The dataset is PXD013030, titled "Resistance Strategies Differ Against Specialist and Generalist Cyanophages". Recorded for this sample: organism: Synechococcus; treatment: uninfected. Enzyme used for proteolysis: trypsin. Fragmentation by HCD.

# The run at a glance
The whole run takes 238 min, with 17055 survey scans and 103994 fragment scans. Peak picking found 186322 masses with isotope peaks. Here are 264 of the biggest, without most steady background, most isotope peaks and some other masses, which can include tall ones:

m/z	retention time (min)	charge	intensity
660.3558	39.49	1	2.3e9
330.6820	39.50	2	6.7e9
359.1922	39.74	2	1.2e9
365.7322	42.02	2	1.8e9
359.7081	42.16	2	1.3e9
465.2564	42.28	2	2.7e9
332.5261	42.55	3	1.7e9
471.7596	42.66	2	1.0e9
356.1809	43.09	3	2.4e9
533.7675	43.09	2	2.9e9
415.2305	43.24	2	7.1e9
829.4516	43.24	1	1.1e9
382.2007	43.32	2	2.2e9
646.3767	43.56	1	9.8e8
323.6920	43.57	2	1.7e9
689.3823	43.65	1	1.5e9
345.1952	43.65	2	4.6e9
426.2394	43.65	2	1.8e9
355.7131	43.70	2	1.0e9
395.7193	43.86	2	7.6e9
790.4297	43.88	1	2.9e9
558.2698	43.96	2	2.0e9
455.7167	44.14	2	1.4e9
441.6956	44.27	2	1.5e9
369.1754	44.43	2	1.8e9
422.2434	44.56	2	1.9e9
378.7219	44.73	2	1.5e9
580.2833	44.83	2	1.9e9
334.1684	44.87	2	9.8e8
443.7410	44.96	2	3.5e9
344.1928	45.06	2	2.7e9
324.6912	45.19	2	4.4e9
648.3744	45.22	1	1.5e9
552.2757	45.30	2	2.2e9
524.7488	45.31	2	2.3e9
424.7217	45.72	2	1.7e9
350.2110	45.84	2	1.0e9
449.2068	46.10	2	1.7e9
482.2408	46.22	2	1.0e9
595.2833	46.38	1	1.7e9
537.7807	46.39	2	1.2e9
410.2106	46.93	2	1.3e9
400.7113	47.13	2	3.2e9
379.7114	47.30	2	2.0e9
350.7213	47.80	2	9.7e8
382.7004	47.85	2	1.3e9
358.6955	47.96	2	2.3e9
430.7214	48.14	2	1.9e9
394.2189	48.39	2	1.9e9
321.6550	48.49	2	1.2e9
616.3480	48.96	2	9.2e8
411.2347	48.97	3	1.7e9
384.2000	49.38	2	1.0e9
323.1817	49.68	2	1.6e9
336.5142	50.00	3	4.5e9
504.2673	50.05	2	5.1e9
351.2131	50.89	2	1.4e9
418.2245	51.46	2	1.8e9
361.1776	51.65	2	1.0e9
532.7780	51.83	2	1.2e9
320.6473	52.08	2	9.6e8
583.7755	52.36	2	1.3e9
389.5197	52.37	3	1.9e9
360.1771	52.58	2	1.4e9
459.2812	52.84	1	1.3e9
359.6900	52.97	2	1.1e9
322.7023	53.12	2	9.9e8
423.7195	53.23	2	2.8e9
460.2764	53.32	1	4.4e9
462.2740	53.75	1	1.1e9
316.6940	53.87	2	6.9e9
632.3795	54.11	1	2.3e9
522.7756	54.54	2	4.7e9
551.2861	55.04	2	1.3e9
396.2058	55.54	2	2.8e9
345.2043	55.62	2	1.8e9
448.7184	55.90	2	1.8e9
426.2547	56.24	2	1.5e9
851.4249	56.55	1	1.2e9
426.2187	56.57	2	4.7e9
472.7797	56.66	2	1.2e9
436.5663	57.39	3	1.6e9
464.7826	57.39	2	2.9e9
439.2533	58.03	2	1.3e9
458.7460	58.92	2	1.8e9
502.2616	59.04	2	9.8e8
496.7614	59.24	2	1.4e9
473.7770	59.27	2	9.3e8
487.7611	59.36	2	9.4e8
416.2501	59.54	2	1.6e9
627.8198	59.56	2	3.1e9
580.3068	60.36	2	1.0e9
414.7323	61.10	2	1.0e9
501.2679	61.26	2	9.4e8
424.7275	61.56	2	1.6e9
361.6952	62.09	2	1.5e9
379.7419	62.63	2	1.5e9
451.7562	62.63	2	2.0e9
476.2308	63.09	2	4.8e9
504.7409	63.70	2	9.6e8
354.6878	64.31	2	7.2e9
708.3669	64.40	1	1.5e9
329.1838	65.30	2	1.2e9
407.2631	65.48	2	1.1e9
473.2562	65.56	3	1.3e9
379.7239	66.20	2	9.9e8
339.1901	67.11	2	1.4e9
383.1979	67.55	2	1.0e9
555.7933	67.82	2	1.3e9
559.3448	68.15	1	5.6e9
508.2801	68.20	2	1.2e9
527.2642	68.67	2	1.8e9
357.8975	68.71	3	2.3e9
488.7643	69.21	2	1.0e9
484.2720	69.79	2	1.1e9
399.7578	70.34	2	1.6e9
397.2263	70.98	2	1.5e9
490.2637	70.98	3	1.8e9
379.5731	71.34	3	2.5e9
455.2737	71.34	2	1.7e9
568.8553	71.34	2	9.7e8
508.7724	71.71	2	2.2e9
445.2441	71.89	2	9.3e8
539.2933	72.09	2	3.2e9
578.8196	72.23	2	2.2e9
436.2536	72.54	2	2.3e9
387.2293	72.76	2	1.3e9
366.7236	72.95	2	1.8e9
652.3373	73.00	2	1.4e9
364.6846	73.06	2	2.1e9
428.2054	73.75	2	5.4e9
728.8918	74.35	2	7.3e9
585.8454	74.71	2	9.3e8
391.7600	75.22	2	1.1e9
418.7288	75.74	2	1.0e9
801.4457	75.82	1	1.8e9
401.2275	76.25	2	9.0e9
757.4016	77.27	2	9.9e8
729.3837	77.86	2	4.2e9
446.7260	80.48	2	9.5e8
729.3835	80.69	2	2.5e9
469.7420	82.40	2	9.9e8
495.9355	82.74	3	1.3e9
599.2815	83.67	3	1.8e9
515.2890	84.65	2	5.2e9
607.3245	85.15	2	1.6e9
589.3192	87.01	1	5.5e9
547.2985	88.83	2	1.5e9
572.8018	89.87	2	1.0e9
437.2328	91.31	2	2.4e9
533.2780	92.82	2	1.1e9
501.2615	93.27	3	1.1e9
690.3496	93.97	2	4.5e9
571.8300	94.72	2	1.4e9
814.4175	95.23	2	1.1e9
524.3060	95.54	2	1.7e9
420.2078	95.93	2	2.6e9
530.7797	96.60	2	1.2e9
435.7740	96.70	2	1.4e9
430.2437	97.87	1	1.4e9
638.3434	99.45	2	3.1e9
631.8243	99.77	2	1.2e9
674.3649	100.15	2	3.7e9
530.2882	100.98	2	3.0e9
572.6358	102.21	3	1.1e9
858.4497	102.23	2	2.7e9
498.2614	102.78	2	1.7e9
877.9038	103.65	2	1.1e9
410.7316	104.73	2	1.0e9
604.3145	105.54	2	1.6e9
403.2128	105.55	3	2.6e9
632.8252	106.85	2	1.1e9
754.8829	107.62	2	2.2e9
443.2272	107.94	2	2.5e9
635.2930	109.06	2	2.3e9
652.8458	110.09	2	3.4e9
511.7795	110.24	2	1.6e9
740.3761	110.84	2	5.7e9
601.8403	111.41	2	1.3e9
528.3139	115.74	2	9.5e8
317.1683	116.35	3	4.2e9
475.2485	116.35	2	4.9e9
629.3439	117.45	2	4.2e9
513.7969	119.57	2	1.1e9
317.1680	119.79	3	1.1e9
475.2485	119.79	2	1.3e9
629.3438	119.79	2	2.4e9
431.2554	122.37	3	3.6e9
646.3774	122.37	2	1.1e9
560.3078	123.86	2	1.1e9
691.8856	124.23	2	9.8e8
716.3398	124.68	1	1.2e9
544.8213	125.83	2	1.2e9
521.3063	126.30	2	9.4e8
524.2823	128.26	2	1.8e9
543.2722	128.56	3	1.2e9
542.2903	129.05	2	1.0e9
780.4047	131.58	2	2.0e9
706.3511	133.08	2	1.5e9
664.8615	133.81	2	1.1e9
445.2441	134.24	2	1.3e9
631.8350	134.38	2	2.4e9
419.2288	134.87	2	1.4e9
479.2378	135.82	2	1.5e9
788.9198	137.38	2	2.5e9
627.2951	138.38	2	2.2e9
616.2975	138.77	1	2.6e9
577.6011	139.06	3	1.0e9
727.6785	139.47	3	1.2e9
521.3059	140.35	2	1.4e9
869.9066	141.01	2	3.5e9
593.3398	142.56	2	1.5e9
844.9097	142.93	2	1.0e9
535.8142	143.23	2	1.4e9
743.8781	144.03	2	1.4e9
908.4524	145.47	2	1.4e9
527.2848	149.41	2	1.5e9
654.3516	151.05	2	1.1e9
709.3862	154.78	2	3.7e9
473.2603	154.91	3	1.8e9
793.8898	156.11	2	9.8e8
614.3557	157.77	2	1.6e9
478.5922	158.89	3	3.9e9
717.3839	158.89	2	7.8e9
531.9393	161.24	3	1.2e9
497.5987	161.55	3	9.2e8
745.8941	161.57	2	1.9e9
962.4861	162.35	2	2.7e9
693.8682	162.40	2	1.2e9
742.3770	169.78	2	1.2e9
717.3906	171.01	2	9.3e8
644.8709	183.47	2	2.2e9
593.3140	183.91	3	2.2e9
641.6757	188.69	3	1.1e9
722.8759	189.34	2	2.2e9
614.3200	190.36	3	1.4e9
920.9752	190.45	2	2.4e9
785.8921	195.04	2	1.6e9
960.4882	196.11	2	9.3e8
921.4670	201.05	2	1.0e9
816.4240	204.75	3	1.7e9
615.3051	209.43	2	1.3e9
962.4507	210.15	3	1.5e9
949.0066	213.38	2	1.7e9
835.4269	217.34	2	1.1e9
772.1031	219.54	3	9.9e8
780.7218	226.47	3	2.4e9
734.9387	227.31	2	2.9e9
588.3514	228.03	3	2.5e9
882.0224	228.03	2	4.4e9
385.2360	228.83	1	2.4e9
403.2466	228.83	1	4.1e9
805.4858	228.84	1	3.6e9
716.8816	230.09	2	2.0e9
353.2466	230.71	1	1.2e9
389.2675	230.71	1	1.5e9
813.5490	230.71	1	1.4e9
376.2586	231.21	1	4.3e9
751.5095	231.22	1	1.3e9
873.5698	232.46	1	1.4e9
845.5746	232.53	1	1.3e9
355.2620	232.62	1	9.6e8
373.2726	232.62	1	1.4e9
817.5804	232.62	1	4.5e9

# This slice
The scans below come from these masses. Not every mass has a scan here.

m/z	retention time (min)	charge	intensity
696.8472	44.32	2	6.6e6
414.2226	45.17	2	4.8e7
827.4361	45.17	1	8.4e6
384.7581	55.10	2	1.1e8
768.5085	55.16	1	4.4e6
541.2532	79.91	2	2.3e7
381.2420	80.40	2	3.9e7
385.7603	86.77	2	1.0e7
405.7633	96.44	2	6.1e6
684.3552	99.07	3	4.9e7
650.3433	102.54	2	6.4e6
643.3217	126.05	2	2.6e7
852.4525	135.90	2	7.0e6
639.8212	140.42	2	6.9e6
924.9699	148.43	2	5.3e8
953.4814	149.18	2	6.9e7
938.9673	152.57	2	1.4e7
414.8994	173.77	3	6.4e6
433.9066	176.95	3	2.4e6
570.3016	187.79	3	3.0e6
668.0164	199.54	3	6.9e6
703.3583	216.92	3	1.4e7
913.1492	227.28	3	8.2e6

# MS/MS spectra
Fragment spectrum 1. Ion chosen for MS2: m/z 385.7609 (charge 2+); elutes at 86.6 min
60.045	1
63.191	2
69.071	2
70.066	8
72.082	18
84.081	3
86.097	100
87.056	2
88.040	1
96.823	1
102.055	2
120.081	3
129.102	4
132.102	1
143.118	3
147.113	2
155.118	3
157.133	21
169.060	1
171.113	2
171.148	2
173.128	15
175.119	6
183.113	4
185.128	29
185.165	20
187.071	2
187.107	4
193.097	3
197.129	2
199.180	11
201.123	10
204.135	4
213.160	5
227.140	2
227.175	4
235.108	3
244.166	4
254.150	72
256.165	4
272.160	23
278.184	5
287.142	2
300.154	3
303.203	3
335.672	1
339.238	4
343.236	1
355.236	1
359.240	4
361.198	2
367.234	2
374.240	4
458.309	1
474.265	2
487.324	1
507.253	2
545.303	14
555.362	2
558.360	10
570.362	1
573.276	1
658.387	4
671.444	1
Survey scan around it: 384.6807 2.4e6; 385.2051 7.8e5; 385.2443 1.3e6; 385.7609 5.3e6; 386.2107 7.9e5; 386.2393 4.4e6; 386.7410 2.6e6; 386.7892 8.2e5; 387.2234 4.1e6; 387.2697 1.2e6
Possible sequences: unknown

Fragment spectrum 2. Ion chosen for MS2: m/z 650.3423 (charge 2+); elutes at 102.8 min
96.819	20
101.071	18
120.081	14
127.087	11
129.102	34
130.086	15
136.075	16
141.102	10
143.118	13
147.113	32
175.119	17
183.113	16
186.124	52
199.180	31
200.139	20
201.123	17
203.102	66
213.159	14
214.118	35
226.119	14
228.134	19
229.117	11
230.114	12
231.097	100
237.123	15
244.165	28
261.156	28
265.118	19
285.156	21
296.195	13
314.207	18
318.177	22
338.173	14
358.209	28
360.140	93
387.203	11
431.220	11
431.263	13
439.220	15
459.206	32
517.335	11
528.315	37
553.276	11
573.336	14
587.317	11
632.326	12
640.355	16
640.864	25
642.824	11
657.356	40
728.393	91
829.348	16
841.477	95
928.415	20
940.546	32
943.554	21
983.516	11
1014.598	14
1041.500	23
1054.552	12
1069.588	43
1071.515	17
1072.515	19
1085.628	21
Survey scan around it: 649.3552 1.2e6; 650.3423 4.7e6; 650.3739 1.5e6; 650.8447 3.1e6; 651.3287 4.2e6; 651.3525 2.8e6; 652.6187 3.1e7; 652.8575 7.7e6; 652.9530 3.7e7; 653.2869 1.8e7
Possible sequences: {"TEEVLAEGINPK": 0.99}
Peak assignments:
y1-H2O+: 129.102
y1-NH3+: 130.086
y1+: 147.113
internal-IN-CO: 200.139
internal-EV-CO: 201.123
a2+: 203.102
internal-VL: 213.159
internal-IN: 228.134
internal-EV: 229.117
b2+: 231.097
y2+: 244.165
internal-GIN: 285.156
y3+: 358.209
b3+: 360.140
b4+: 459.206
y5+: 528.315
y6+: 657.356
y7+: 728.393
y8+: 841.477
y9+: 940.546
y10+: 1069.588

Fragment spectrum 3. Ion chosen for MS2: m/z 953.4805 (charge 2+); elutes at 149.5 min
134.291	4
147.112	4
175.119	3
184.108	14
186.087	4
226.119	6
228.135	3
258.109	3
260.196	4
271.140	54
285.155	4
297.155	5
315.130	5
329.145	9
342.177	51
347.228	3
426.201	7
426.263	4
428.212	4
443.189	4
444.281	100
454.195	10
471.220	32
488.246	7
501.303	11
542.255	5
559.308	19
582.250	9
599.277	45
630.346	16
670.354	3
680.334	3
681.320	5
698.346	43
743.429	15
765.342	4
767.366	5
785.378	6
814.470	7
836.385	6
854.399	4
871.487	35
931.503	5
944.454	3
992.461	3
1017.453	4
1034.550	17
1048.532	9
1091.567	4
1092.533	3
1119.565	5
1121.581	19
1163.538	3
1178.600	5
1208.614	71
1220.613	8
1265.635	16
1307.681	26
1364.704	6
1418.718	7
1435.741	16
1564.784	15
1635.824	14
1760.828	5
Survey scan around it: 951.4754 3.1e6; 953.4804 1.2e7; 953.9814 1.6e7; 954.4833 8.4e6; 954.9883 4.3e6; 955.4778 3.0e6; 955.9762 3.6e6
Possible sequences: {"(cam)-VNAEQVSSYGALADPSLK": 0.50}
Peak assignments:
y1+: 147.112
internal-NA: 186.087
internal-QV: 228.135
internal-EQ: 258.109
y2+: 260.196
b2+: 271.140
internal-NAE: 315.130
internal-AEQ: 329.145
b3+: 342.177
y3+: 347.228
internal-AEQV: 428.212
internal-NAEQ: 443.189
y4+: 444.281
b4-NH3+: 454.195
b4+: 471.220
y5+: 559.308
b5-NH3+: 582.250
b5+: 599.277
y6+: 630.346
a6+: 670.354
b6-H2O+: 680.334
b6-NH3+: 681.320
b6+: 698.346
y7+: 743.429
b7-H2O+: 767.366
b7+: 785.378
y8+: 814.470
b8-H2O+: 854.399
y9+: 871.487
b9-H2O+: 1017.453
y10+: 1034.550
y11+: 1121.581
b11+: 1163.538
y12+: 1208.614
y13+: 1307.681
y14-NH3+: 1418.718
y14+: 1435.741
y15+: 1564.784
y16+: 1635.824

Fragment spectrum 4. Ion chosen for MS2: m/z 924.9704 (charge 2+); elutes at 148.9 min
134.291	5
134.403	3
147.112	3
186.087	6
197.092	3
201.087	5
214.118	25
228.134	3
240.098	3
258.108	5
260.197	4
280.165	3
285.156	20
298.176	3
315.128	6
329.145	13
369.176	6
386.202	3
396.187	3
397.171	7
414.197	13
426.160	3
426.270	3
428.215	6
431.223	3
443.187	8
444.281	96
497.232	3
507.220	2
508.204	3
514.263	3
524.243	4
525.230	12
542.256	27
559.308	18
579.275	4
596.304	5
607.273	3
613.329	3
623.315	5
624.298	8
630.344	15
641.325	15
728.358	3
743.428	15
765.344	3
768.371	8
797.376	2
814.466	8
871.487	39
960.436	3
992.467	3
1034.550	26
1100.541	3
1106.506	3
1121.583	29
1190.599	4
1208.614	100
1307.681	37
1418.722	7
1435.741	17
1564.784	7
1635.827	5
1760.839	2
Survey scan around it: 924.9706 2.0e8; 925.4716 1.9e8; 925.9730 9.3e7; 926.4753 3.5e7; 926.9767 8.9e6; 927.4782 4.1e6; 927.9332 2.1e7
Possible sequences: {"VNAEQVSSYGALADPSLK": 0.99}
Peak assignments:
y1+: 147.112
internal-NA: 186.087
b2-NH3+: 197.092
internal-AE: 201.087
b2+: 214.118
internal-QV: 228.134
internal-EQ-H2O: 240.098
internal-EQ: 258.108
y2+: 260.197
internal-PSL-H2O: 280.165
b3+: 285.156
internal-PSL: 298.176
internal-NAE: 315.128
internal-AEQ: 329.145
a4+: 386.202
b4-H2O+: 396.187
b4-NH3+: 397.171
b4+: 414.197
y4-H2O+: 426.270
internal-AEQV: 428.215
internal-NAEQ: 443.187
y4+: 444.281
a5+: 514.263
b5-H2O+: 524.243
b5-NH3+: 525.230
b5+: 542.256
y5+: 559.308
a6+: 613.329
b6-H2O+: 623.315
b6-NH3+: 624.298
y6+: 630.344
b6+: 641.325
b7+: 728.358
y7+: 743.428
b8-H2O+: 797.376
y8+: 814.466
y9+: 871.487
b9-H2O+: 960.436
y10+: 1034.550
b11+: 1106.506
y11+: 1121.583
y12-H2O+: 1190.599
y12+: 1208.614
y13+: 1307.681
y14-NH3+: 1418.722
y14+: 1435.741
y15+: 1564.784
y16+: 1635.827

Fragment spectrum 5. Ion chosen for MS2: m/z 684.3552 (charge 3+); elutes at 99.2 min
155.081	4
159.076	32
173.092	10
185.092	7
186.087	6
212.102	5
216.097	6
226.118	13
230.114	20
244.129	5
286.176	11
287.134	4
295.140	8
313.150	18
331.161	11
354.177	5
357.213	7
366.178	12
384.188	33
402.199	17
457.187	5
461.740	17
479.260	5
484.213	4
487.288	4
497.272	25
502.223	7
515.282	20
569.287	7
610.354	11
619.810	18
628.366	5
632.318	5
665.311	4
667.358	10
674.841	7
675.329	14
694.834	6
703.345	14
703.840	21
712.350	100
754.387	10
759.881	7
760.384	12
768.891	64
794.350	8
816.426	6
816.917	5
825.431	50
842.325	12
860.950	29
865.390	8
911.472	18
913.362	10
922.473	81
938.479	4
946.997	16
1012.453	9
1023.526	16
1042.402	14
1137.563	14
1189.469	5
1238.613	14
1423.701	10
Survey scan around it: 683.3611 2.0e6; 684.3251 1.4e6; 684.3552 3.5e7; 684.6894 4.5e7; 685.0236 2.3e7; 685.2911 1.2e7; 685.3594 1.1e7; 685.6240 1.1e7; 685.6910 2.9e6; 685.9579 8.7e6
Possible sequences: unknown

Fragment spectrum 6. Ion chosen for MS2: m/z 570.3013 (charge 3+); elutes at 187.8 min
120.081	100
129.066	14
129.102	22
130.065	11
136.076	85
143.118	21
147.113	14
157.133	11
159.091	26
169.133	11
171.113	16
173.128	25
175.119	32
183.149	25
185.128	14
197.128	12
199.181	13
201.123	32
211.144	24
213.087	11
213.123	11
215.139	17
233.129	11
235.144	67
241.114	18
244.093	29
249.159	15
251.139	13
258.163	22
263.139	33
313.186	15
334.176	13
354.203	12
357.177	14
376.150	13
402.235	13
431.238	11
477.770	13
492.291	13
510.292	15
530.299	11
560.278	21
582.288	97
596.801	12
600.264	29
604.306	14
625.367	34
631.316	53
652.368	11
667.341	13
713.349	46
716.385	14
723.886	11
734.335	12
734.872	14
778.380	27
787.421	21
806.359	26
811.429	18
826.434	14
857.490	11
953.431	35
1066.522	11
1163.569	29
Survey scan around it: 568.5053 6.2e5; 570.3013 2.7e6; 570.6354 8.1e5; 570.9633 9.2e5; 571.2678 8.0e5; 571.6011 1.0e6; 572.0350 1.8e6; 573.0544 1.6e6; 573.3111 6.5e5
Possible sequences: {"VYLGLPLFSDDDAKR": 0.99}
Peak assignments:
immonium F: 120.081
immonium Y: 136.076
y1+: 175.119
a2+: 235.144
b2+: 263.139
internal-YLG: 334.176
y10++: 582.288
y5+: 604.306
b6-H2O+: 625.367
y12++: 667.341
y13++: 723.886
y7+: 806.359
y8+: 953.431
y9+: 1066.522
y10+: 1163.569

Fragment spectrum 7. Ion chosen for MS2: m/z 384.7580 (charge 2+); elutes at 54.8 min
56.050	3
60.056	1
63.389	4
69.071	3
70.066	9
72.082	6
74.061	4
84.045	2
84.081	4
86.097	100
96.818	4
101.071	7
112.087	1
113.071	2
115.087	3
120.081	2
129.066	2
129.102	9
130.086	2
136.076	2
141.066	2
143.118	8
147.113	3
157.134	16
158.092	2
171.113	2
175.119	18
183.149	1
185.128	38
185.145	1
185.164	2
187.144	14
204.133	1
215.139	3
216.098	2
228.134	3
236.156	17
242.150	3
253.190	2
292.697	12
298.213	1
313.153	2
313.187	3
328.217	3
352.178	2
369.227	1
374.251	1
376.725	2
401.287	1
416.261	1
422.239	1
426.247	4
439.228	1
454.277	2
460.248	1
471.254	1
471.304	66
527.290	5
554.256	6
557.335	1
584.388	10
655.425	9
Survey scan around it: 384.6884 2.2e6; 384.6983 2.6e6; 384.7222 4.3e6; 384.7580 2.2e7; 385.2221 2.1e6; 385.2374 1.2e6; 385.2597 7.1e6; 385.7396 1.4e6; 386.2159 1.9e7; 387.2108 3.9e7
Possible sequences: {"IAIPAKR": 0.98}
Peak assignments:
immonium P: 70.066
immonium K-NH3: 84.081
immonium L/I: 86.097
immonium R-NH3: 112.087
a2+: 157.134
y1-NH3+: 158.092
y1+: 175.119
b2+: 185.128
y4++: 236.156
y5++: 292.697
b3+: 298.213
y6++: 328.217
y3+: 374.251
y4-NH3+: 454.277
y4+: 471.304
y5+: 584.388
y6+: 655.425
Probable second peptide in the scan: AGLTGPPR [z=2] - b2+ 129.066, b3+ 242.150, y3+ 369.227, y4+ 426.247, y5+ 527.290

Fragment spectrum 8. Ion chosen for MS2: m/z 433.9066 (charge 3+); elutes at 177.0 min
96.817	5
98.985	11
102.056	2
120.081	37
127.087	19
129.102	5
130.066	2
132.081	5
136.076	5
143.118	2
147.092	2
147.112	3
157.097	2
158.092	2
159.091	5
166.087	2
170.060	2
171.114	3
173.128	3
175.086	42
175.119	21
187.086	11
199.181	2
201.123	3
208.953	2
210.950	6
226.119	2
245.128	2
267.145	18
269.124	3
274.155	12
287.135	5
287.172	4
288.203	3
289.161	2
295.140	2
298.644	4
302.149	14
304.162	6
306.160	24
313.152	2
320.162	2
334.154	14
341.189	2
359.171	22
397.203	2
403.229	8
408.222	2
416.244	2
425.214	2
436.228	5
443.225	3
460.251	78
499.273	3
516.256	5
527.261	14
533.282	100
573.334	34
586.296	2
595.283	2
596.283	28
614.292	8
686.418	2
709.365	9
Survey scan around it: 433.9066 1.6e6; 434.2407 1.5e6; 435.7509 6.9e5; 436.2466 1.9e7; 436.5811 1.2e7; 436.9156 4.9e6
Possible sequences: {"(cam)-PFGPASLLGVER": 0.75}
Peak assignments:
immonium E: 102.056
immonium F: 120.081
a1+: 127.087
internal-GV-CO: 129.102
internal-LG-CO: 143.118
internal-GV: 157.097
y1-NH3+: 158.092
internal-LG: 171.114
internal-SL-CO: 173.128
y1+: 175.119
internal-SL: 201.123
internal-GPA: 226.119
a2+: 274.155
y2-NH3+: 287.135
y5++: 287.172
b2+: 302.149
y2+: 304.162
internal-GPAS: 313.152
b3+: 359.171
y3+: 403.229
y4-NH3+: 443.225
y4+: 460.251
b5+: 527.261
y5+: 573.334
a6+: 586.296
b6-H2O+: 596.283
b6+: 614.292
y6+: 686.418
b7-H2O+: 709.365

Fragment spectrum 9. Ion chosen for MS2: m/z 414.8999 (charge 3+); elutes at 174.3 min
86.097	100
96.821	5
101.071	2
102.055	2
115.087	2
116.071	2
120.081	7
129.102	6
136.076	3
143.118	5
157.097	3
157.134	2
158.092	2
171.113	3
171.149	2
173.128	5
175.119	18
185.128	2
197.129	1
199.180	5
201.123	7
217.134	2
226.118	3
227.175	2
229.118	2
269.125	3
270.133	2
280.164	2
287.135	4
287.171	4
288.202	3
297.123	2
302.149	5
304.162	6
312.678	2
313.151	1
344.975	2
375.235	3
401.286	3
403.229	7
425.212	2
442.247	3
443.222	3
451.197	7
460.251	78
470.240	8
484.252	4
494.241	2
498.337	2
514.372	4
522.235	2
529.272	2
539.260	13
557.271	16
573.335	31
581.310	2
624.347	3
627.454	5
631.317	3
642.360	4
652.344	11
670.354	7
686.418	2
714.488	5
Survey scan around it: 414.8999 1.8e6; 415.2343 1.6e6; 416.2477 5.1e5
Possible sequences: {"PFGPASLLGVER": 0.99}
Peak assignments:
immonium L/I: 86.097
immonium E: 102.055
immonium F: 120.081
internal-GV-CO: 129.102
internal-LG-CO: 143.118
internal-GV: 157.097
y1-NH3+: 158.092
internal-LG: 171.113
internal-SL-CO: 173.128
y1+: 175.119
internal-LL-CO: 199.180
internal-SL: 201.123
a2+: 217.134
internal-GPA: 226.118
internal-LL: 227.175
internal-VE: 229.118
y2-NH3+: 287.135
y5++: 287.171
b3+: 302.149
y2+: 304.162
internal-GPAS: 313.151
y3+: 403.229
a5+: 442.247
y4-NH3+: 443.222
y4+: 460.251
b5+: 470.240
a6+: 529.272
b6-H2O+: 539.260
b6+: 557.271
y5+: 573.335
a7+: 642.360
b7-H2O+: 652.344
b7+: 670.354
y6+: 686.418

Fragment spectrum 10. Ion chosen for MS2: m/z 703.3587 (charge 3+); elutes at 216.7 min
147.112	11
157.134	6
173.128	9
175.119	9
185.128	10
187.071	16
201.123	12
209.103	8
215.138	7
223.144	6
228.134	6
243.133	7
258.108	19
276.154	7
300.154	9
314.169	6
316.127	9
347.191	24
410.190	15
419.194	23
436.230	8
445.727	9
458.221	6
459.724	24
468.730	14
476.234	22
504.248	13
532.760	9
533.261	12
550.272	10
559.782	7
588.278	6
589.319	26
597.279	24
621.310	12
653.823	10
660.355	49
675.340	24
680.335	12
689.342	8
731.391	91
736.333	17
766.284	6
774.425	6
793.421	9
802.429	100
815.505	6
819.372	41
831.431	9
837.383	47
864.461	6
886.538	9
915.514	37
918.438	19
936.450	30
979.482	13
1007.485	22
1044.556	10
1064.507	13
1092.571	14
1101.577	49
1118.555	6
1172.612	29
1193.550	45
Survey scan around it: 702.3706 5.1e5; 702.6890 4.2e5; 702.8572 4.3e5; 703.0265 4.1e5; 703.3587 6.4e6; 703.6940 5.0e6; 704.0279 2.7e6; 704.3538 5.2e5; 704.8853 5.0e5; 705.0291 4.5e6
Possible sequences: {"AHNINADTVAGELAAALEAEK": 0.99}
Peak assignments:
y1+: 147.112
internal-LA-CO: 157.134
internal-TV-CO: 173.128
internal-LA: 185.128
internal-AD: 187.071
internal-TV: 201.123
b2+: 209.103
internal-EL-CO: 215.138
internal-NI: 228.134
internal-EL: 243.133
internal-AGE: 258.108
y2+: 276.154
internal-GEL: 300.154
internal-ELA: 314.169
y3+: 347.191
b8-H2O++: 410.190
b8++: 419.194
b4+: 436.230
y4-H2O+: 458.221
b9-H2O++: 459.724
b9++: 468.730
y4+: 476.234
b10++: 504.248
b11++: 532.760
b5+: 550.272
b12-H2O++: 588.278
y5+: 589.319
b12++: 597.279
b6+: 621.310
b13++: 653.823
y6+: 660.355
b14-H2O++: 680.335
b14++: 689.342
y7+: 731.391
b7+: 736.333
y8+: 802.429
b8-H2O+: 819.372
b8+: 837.383
y9+: 915.514
b9-H2O+: 918.438
b9+: 936.450
b10+: 1007.485
y10+: 1044.556
b11+: 1064.507
y11+: 1101.577
y12+: 1172.612
b12+: 1193.550

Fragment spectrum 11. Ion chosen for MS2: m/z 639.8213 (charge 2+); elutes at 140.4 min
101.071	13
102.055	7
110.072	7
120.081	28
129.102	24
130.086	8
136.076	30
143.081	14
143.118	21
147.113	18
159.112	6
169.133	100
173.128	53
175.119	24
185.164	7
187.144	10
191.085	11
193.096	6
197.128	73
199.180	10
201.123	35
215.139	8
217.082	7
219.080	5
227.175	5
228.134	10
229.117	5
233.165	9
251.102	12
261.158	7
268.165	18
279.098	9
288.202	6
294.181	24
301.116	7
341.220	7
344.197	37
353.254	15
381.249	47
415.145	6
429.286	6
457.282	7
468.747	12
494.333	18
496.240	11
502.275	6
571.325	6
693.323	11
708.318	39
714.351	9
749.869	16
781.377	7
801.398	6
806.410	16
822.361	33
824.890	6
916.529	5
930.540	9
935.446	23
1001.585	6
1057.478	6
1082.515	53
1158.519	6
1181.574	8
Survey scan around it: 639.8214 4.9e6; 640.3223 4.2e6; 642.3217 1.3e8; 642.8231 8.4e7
Possible sequences: {"PVFINPDSDFK": 0.99}
Peak assignments:
immonium F: 120.081
y1-H2O+: 129.102
y1-NH3+: 130.086
y1+: 147.113
a2+: 169.133
b2+: 197.128
internal-IN: 228.134
internal-FI-CO: 233.165
internal-FI: 261.158
y2+: 294.181
b3+: 344.197
internal-PDSD: 415.145
a4+: 429.286
b4+: 457.282
y4+: 496.240
b5+: 571.325
y6+: 708.318
y7+: 822.361
y8+: 935.446
y9+: 1082.515
y10+: 1181.574

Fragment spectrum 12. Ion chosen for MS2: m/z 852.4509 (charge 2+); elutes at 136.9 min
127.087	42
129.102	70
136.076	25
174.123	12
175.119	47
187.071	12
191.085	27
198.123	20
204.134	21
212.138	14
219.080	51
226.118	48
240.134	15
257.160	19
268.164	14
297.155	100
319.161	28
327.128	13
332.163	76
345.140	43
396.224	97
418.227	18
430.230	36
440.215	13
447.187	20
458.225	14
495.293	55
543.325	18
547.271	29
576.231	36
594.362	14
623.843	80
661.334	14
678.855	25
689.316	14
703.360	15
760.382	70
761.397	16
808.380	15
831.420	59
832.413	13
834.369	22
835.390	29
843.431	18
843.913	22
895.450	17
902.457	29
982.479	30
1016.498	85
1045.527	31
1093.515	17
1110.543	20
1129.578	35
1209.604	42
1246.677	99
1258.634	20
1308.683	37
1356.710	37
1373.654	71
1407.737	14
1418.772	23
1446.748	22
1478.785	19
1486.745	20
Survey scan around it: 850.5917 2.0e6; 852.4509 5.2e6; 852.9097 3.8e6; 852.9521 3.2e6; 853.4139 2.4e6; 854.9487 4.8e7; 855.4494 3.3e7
Possible sequences: {"ASEGIPDLSYKPSLAR": 0.90}
Peak assignments:
immonium Y: 136.076
y1+: 175.119
b4-H2O+: 327.128
b4+: 345.140
a5+: 430.230
b5-H2O+: 440.215
b5+: 458.225
y5+: 543.325
y11++: 623.843
y11+: 1246.677
b12+: 1258.634

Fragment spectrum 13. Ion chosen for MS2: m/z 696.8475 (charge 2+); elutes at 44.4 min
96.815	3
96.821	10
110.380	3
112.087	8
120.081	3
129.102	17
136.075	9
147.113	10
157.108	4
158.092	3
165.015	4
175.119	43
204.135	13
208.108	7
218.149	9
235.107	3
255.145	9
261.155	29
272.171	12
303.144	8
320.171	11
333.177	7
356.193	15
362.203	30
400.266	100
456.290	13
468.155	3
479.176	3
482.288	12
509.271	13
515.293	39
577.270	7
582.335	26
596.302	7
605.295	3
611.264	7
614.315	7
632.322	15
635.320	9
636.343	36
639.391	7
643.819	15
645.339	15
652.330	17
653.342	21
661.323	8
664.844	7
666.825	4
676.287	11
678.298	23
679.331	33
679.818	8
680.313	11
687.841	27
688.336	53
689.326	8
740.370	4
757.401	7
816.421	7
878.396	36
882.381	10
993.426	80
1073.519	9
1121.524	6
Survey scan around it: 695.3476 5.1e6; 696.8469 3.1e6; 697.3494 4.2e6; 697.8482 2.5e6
Possible sequences: {"YRQESVDDKPR": 0.99}
Peak assignments:
immonium R-NH3: 112.087
immonium Y: 136.075
y1-H2O+: 157.108
y1-NH3+: 158.092
y1+: 175.119
y2-NH3+: 255.145
y2+: 272.171
b2-NH3+: 303.144
b2+: 320.171
y6-H2O++: 356.193
y3+: 400.266
y4+: 515.293
b4+: 577.270
prec-H2O++: 687.841
prec-NH3++: 688.336
y7+: 816.421
b7+: 878.396
b8+: 993.426
y9+: 1073.519
b9+: 1121.524

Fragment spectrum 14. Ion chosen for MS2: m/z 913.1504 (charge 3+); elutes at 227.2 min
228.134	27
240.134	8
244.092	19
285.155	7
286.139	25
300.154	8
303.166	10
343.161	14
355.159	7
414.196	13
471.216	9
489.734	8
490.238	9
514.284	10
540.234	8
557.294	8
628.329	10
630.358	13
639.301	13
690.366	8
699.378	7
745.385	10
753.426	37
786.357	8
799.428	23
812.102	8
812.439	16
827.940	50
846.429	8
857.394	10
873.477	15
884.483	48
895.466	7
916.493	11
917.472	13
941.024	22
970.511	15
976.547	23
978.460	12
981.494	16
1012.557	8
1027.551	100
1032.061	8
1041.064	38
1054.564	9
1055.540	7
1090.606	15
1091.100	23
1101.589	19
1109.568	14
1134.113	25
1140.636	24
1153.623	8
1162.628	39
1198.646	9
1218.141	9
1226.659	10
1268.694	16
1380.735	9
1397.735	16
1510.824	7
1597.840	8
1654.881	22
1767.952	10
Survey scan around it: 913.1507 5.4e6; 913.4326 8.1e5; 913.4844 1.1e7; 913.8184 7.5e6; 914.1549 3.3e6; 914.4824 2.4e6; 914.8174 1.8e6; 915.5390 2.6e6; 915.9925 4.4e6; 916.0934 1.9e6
Possible sequences: {"ADVQGSVEAILGSLEQLPK(cam)DEVQVR": 0.55}
Peak assignments:
internal-VQ: 228.134
internal-VQG: 285.155
b3+: 286.139
internal-VEA: 300.154
internal-DVQ: 343.161
b4+: 414.196
b5+: 471.216
y8++: 514.284
b6-H2O+: 540.234
y5+: 630.358
b7-H2O+: 639.301
y11-H2O++: 690.366
y11++: 699.378
y6+: 745.385
b8+: 786.357
y13++: 799.428
y14++: 827.940
b9+: 857.394
y15++: 884.483
y16++: 941.024
y17++: 976.547
y8+: 1027.551
y18-H2O++: 1032.061
y18++: 1041.064
b20++: 1054.564
y19++: 1090.606
y19++ 13C: 1091.100
y20++: 1134.113
y9+: 1140.636
y21-H2O++: 1153.623
y21++: 1162.628
y22-NH3++: 1218.141
y22++: 1226.659
y10+: 1268.694
y11+: 1397.735
y12+: 1510.824
y13+: 1597.840
y14+: 1654.881
y15+: 1767.952

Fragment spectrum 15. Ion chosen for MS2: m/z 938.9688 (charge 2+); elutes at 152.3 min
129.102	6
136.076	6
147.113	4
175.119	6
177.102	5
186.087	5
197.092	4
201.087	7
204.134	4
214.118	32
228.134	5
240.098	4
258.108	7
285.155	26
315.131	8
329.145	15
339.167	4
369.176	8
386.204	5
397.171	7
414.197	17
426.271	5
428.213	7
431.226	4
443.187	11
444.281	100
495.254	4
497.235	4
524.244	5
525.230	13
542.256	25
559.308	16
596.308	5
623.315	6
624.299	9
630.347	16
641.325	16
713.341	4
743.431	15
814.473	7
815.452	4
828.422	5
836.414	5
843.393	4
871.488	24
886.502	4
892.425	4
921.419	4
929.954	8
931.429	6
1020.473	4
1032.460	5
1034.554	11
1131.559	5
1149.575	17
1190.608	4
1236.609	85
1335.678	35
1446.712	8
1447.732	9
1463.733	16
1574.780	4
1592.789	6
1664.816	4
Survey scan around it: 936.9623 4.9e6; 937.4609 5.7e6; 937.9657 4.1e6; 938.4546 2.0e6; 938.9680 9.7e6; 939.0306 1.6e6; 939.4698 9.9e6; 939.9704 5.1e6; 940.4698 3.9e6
Compared with scan 4, the neutral mass is about 28.00 Da heavier. Recurring here: scan 4's y1+, y4+, y5+, y6+, y7+, y8+, y9+ and y10+. Moved by the same mass: that scan's y11+ to 1149.575, y12+ to 1236.609, y13+ to 1335.678, y14+ to 1463.733, y15+ to 1592.789.
Possible sequences: {"VNAEQVSS(fo)YGALADPSLK": 0.90}
Peak assignments:
y1-H2O+: 129.102
immonium Y: 136.076
y1+: 147.113
internal-NA: 186.087
b2-NH3+: 197.092
internal-AE: 201.087
b2+: 214.118
internal-QV: 228.134
internal-EQ-H2O: 240.098
internal-EQ: 258.108
b3+: 285.155
internal-NAE: 315.131
internal-AEQ: 329.145
a4+: 386.204
b4-NH3+: 397.171
b4+: 414.197
y4-H2O+: 426.271
internal-AEQV: 428.213
internal-NAEQ: 443.187
y4+: 444.281
b5-H2O+: 524.244
b5-NH3+: 525.230
b5+: 542.256
y5+: 559.308
b6-H2O+: 623.315
b6-NH3+: 624.299
y6+: 630.347
b6+: 641.325
y7+: 743.431
y8+: 814.473
b8+: 843.393
y9+: 871.488
prec-H2O++: 929.954
y10+: 1034.554
y11-H2O+: 1131.559
y11+: 1149.575
y12+: 1236.609
y13+: 1335.678
y14-NH3+: 1446.712
y14+: 1463.733
y15-H2O+: 1574.780
y15+: 1592.789

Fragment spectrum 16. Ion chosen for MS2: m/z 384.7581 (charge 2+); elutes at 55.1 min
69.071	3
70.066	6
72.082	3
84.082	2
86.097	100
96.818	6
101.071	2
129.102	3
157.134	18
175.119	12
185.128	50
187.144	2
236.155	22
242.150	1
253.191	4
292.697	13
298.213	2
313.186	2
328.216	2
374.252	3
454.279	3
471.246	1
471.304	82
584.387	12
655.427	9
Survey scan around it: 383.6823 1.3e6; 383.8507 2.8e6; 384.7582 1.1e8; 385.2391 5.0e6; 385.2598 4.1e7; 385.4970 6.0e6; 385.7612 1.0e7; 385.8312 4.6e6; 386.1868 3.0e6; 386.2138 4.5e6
Same precursor as scan 7 and at about the same time. Recurring here: that scan's y1+, y3+, y4+, y4++, y5+, y5++, y6+ and y6++.
Possible sequences: {"IAIPAKR": 0.99}
Peak assignments:
immonium P: 70.066
immonium K-NH3: 84.082
immonium L/I: 86.097
a2+: 157.134
y1+: 175.119
b2+: 185.128
y4++: 236.155
y5++: 292.697
b3+: 298.213
y6++: 328.216
y3+: 374.252
y4-NH3+: 454.279
y4+: 471.304
y5+: 584.387
y6+: 655.427

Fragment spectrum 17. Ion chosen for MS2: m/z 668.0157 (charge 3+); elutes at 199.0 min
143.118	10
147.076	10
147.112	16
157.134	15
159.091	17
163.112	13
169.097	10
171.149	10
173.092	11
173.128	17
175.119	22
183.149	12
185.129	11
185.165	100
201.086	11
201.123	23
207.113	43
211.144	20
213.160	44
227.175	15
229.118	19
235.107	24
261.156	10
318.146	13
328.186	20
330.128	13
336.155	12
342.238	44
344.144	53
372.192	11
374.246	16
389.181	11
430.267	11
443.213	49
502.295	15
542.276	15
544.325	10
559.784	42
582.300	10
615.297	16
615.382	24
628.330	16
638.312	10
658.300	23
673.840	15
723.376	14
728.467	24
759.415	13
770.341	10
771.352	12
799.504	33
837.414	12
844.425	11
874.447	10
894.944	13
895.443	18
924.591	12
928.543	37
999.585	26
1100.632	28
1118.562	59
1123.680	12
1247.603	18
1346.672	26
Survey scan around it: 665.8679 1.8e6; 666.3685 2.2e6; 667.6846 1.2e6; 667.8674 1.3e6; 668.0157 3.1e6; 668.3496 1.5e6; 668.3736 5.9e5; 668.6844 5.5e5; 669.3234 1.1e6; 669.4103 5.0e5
Possible sequences: {"LVDDLVVEPFDHTFLNK via the M+1 peak": 0.90}
Peak assignments:
y1+: 147.112
a2+: 185.165
b2+: 213.160
y2+: 261.156
b3+: 328.186
internal-VDD: 330.128
internal-DDL: 344.144
b4+: 443.213
y9++: 559.784
y10-H2O++: 615.297
y11++: 673.840
y12++: 723.376
y6+: 759.415
y7+: 874.447
y15++: 894.944
y15++ 13C: 895.443
y9+: 1118.562
y10+: 1247.603
y11+: 1346.672

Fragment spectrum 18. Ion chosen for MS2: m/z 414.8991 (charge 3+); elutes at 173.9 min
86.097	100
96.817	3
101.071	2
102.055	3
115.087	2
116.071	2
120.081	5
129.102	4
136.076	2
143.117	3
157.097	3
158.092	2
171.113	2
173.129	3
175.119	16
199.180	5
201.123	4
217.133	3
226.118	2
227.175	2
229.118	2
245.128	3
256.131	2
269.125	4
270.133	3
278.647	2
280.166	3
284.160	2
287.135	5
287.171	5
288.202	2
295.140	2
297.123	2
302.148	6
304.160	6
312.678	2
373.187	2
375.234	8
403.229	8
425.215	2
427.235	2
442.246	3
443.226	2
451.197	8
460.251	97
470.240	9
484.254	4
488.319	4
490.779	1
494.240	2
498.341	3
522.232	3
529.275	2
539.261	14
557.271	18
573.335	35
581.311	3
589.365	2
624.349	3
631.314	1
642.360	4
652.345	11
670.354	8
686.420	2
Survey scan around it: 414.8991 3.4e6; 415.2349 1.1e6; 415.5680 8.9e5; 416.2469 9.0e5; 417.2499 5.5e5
Same precursor as scan 9 and at about the same time. The peaks in common include that scan's b7+, y1+, y2+, y3+, y4+, y5+, y5++ and y6+.
Possible sequences: {"PFGPASLLGVER": 0.99}
Peak assignments:
immonium L/I: 86.097
immonium E: 102.055
immonium F: 120.081
internal-GV-CO: 129.102
internal-LG-CO: 143.117
internal-GV: 157.097
y1-NH3+: 158.092
internal-LG: 171.113
internal-SL-CO: 173.129
y1+: 175.119
internal-LL-CO: 199.180
internal-SL: 201.123
a2+: 217.133
internal-GPA: 226.118
internal-LL: 227.175
internal-VE: 229.118
b2+: 245.128
internal-PAS: 256.131
y2-NH3+: 287.135
y5++: 287.171
b3+: 302.148
y2+: 304.160
internal-FGPA: 373.187
y3+: 403.229
a5+: 442.246
y4-NH3+: 443.226
y4+: 460.251
b5+: 470.240
y10-H2O++: 490.779
a6+: 529.275
b6-H2O+: 539.261
b6+: 557.271
y5+: 573.335
a7+: 642.360
b7-H2O+: 652.345
b7+: 670.354
y6+: 686.420

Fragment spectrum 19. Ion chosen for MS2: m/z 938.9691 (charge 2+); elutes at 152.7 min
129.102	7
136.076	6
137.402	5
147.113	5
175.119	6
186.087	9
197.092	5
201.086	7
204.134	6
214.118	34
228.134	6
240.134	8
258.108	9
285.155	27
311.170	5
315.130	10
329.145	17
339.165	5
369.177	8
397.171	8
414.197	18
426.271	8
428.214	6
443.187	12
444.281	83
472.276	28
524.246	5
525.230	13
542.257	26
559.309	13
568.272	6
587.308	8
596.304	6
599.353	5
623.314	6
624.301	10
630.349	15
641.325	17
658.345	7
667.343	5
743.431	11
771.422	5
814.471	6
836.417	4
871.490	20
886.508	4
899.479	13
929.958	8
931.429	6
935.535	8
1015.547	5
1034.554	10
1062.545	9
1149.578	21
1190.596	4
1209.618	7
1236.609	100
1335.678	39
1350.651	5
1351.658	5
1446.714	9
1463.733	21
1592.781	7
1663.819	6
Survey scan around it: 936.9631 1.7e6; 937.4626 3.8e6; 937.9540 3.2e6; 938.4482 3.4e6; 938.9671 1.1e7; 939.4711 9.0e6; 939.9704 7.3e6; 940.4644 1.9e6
The same precursor as scan 15 and at about the same time. The peaks in common include that scan's y8+, y9+, y10+, y11+, y12+, y13+, y14+ and y15+.
Possible sequences: {"VNAEQVSS(fo)YGALADPSLK": 0.85}
Peak assignments:
y1-H2O+: 129.102
immonium Y: 136.076
y1+: 147.113
internal-NA: 186.087
b2-NH3+: 197.092
internal-AE: 201.086
b2+: 214.118
internal-QV: 228.134
internal-EQ: 258.108
b3+: 285.155
internal-NAE: 315.130
internal-AEQ: 329.145
b4-NH3+: 397.171
b4+: 414.197
y4-H2O+: 426.271
internal-AEQV: 428.214
internal-NAEQ: 443.187
y4+: 444.281
b5-H2O+: 524.246
b5-NH3+: 525.230
b5+: 542.257
y5+: 559.309
b6-H2O+: 623.314
b6-NH3+: 624.301
y6+: 630.349
b6+: 641.325
y7+: 743.431
y8+: 814.471
y9+: 871.490
prec-H2O++: 929.958
y10+: 1034.554
y11+: 1149.578
y12+: 1236.609
y13+: 1335.678
y14-NH3+: 1446.714
y14+: 1463.733
y15+: 1592.781
y16+: 1663.819

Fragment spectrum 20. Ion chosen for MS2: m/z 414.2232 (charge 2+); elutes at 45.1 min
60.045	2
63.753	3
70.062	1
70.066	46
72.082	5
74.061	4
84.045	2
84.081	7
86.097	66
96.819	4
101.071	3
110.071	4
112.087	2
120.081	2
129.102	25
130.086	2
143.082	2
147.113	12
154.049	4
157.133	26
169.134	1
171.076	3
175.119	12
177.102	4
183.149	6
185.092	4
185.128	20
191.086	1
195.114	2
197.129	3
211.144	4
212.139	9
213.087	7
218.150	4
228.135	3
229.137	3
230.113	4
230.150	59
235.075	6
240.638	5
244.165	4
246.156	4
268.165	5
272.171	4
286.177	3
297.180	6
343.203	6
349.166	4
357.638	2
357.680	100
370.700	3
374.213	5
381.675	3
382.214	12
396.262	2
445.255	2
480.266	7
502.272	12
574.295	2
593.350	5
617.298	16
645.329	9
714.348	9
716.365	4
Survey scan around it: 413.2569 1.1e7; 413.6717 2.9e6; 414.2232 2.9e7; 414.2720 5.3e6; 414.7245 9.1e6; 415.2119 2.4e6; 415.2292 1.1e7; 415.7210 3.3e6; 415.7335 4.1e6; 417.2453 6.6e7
Possible sequences: {"LPDQQAR": 0.99}
Peak assignments:
immonium P: 70.066
immonium Q-NH3: 84.045
immonium L/I: 86.097
immonium Q: 101.071
immonium R-NH3: 112.087
y1+: 175.119
a2+: 183.149
internal-PD-CO: 185.092
b2+: 211.144
internal-PD: 213.087
y2+: 246.156
y6-NH3++: 349.166
y6++: 357.680
y3+: 374.213
y4+: 502.272
y5+: 617.298
y6+: 714.348

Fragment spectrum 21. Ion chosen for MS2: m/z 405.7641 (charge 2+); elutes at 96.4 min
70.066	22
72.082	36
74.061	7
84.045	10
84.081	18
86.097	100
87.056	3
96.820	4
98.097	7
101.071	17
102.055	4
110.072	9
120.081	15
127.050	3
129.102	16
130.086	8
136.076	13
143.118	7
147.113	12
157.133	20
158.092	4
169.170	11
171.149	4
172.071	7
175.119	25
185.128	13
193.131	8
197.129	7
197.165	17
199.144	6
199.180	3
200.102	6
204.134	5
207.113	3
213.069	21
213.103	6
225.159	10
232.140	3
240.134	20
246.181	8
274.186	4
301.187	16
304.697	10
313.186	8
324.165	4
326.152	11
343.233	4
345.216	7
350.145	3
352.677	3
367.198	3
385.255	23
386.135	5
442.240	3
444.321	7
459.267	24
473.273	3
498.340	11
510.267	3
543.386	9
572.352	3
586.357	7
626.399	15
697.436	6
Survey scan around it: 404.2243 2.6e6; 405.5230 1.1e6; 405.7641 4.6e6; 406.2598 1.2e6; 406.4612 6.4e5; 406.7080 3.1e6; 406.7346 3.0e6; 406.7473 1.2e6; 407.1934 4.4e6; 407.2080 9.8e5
Possible sequences: {"LAQIPLR": 0.99}
Peak assignments:
immonium P: 70.066
immonium Q-NH3: 84.045
immonium L/I: 86.097
immonium Q: 101.071
a2+: 157.133
y1-NH3+: 158.092
y1+: 175.119
b2+: 185.128
b3+: 313.186
y3+: 385.255
y4+: 498.340
y5+: 626.399
y6+: 697.436

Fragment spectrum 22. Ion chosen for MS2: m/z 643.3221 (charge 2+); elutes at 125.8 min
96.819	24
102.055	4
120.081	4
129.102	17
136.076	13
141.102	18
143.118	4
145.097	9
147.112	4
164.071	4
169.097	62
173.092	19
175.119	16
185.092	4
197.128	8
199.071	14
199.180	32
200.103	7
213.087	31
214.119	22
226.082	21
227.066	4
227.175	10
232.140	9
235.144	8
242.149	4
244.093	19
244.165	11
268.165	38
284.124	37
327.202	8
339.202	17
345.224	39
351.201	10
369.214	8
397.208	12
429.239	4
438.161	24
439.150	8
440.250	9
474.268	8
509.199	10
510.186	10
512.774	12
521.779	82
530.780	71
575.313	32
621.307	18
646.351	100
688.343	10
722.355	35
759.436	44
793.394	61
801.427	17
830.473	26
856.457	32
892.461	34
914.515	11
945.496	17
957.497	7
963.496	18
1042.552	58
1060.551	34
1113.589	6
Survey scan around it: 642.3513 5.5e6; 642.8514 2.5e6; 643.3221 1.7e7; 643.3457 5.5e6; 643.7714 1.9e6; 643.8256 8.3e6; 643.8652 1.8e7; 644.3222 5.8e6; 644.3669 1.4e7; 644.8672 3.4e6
Possible sequences: {"ENPDAIATELGR": 0.99}
Peak assignments:
a1+: 102.055
y1+: 175.119
b2-H2O+: 226.082
b2-NH3+: 227.066
y2+: 232.140
b2+: 244.093
internal-PDA: 284.124
y3+: 345.224
internal-PDAI: 397.208
b4-H2O+: 438.161
b4-NH3+: 439.150
y4+: 474.268
b5-H2O+: 509.199
b5-NH3+: 510.186
y10-H2O++: 512.774
y10++: 521.779
y5+: 575.313
y6+: 646.351
y7+: 759.436
y8+: 830.473
y9+: 945.496
y10+: 1042.552
Probable second peptide in the scan: LIPAVATGNQFR [z=2] - b2+ 227.175, y5+ 621.307, y6+ 722.355, y7+ 793.394, y8+ 892.461, y9+ 963.496, y10+ 1060.551

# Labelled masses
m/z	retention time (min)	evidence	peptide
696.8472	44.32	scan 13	YRQESVDDKPR
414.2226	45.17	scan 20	LPDQQAR
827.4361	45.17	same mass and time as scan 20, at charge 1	LPDQQAR
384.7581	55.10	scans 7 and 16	IAIPAKR
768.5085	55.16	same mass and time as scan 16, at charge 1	IAIPAKR
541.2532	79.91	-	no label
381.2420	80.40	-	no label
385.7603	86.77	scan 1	no label
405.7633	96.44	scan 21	LAQIPLR
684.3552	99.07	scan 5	no label
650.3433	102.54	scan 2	TEEVLAEGINPK
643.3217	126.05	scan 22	ENPDAIATELGR
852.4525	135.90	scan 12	ASEGIPDLSYKPSLAR
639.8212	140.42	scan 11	PVFINPDSDFK
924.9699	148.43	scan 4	VNAEQVSSYGALADPSLK
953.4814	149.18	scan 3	(cam)-VNAEQVSSYGALADPSLK (uncertain)
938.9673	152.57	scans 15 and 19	VNAEQVSS(fo)YGALADPSLK
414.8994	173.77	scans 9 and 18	PFGPASLLGVER
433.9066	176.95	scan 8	(cam)-PFGPASLLGVER (uncertain)
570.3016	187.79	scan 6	VYLGLPLFSDDDAKR
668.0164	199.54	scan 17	LVDDLVVEPFDHTFLNK via the M+1 peak
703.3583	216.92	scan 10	AHNINADTVAGELAAALEAEK
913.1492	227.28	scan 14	ADVQGSVEAILGSLEQLPK(cam)DEVQVR (uncertain)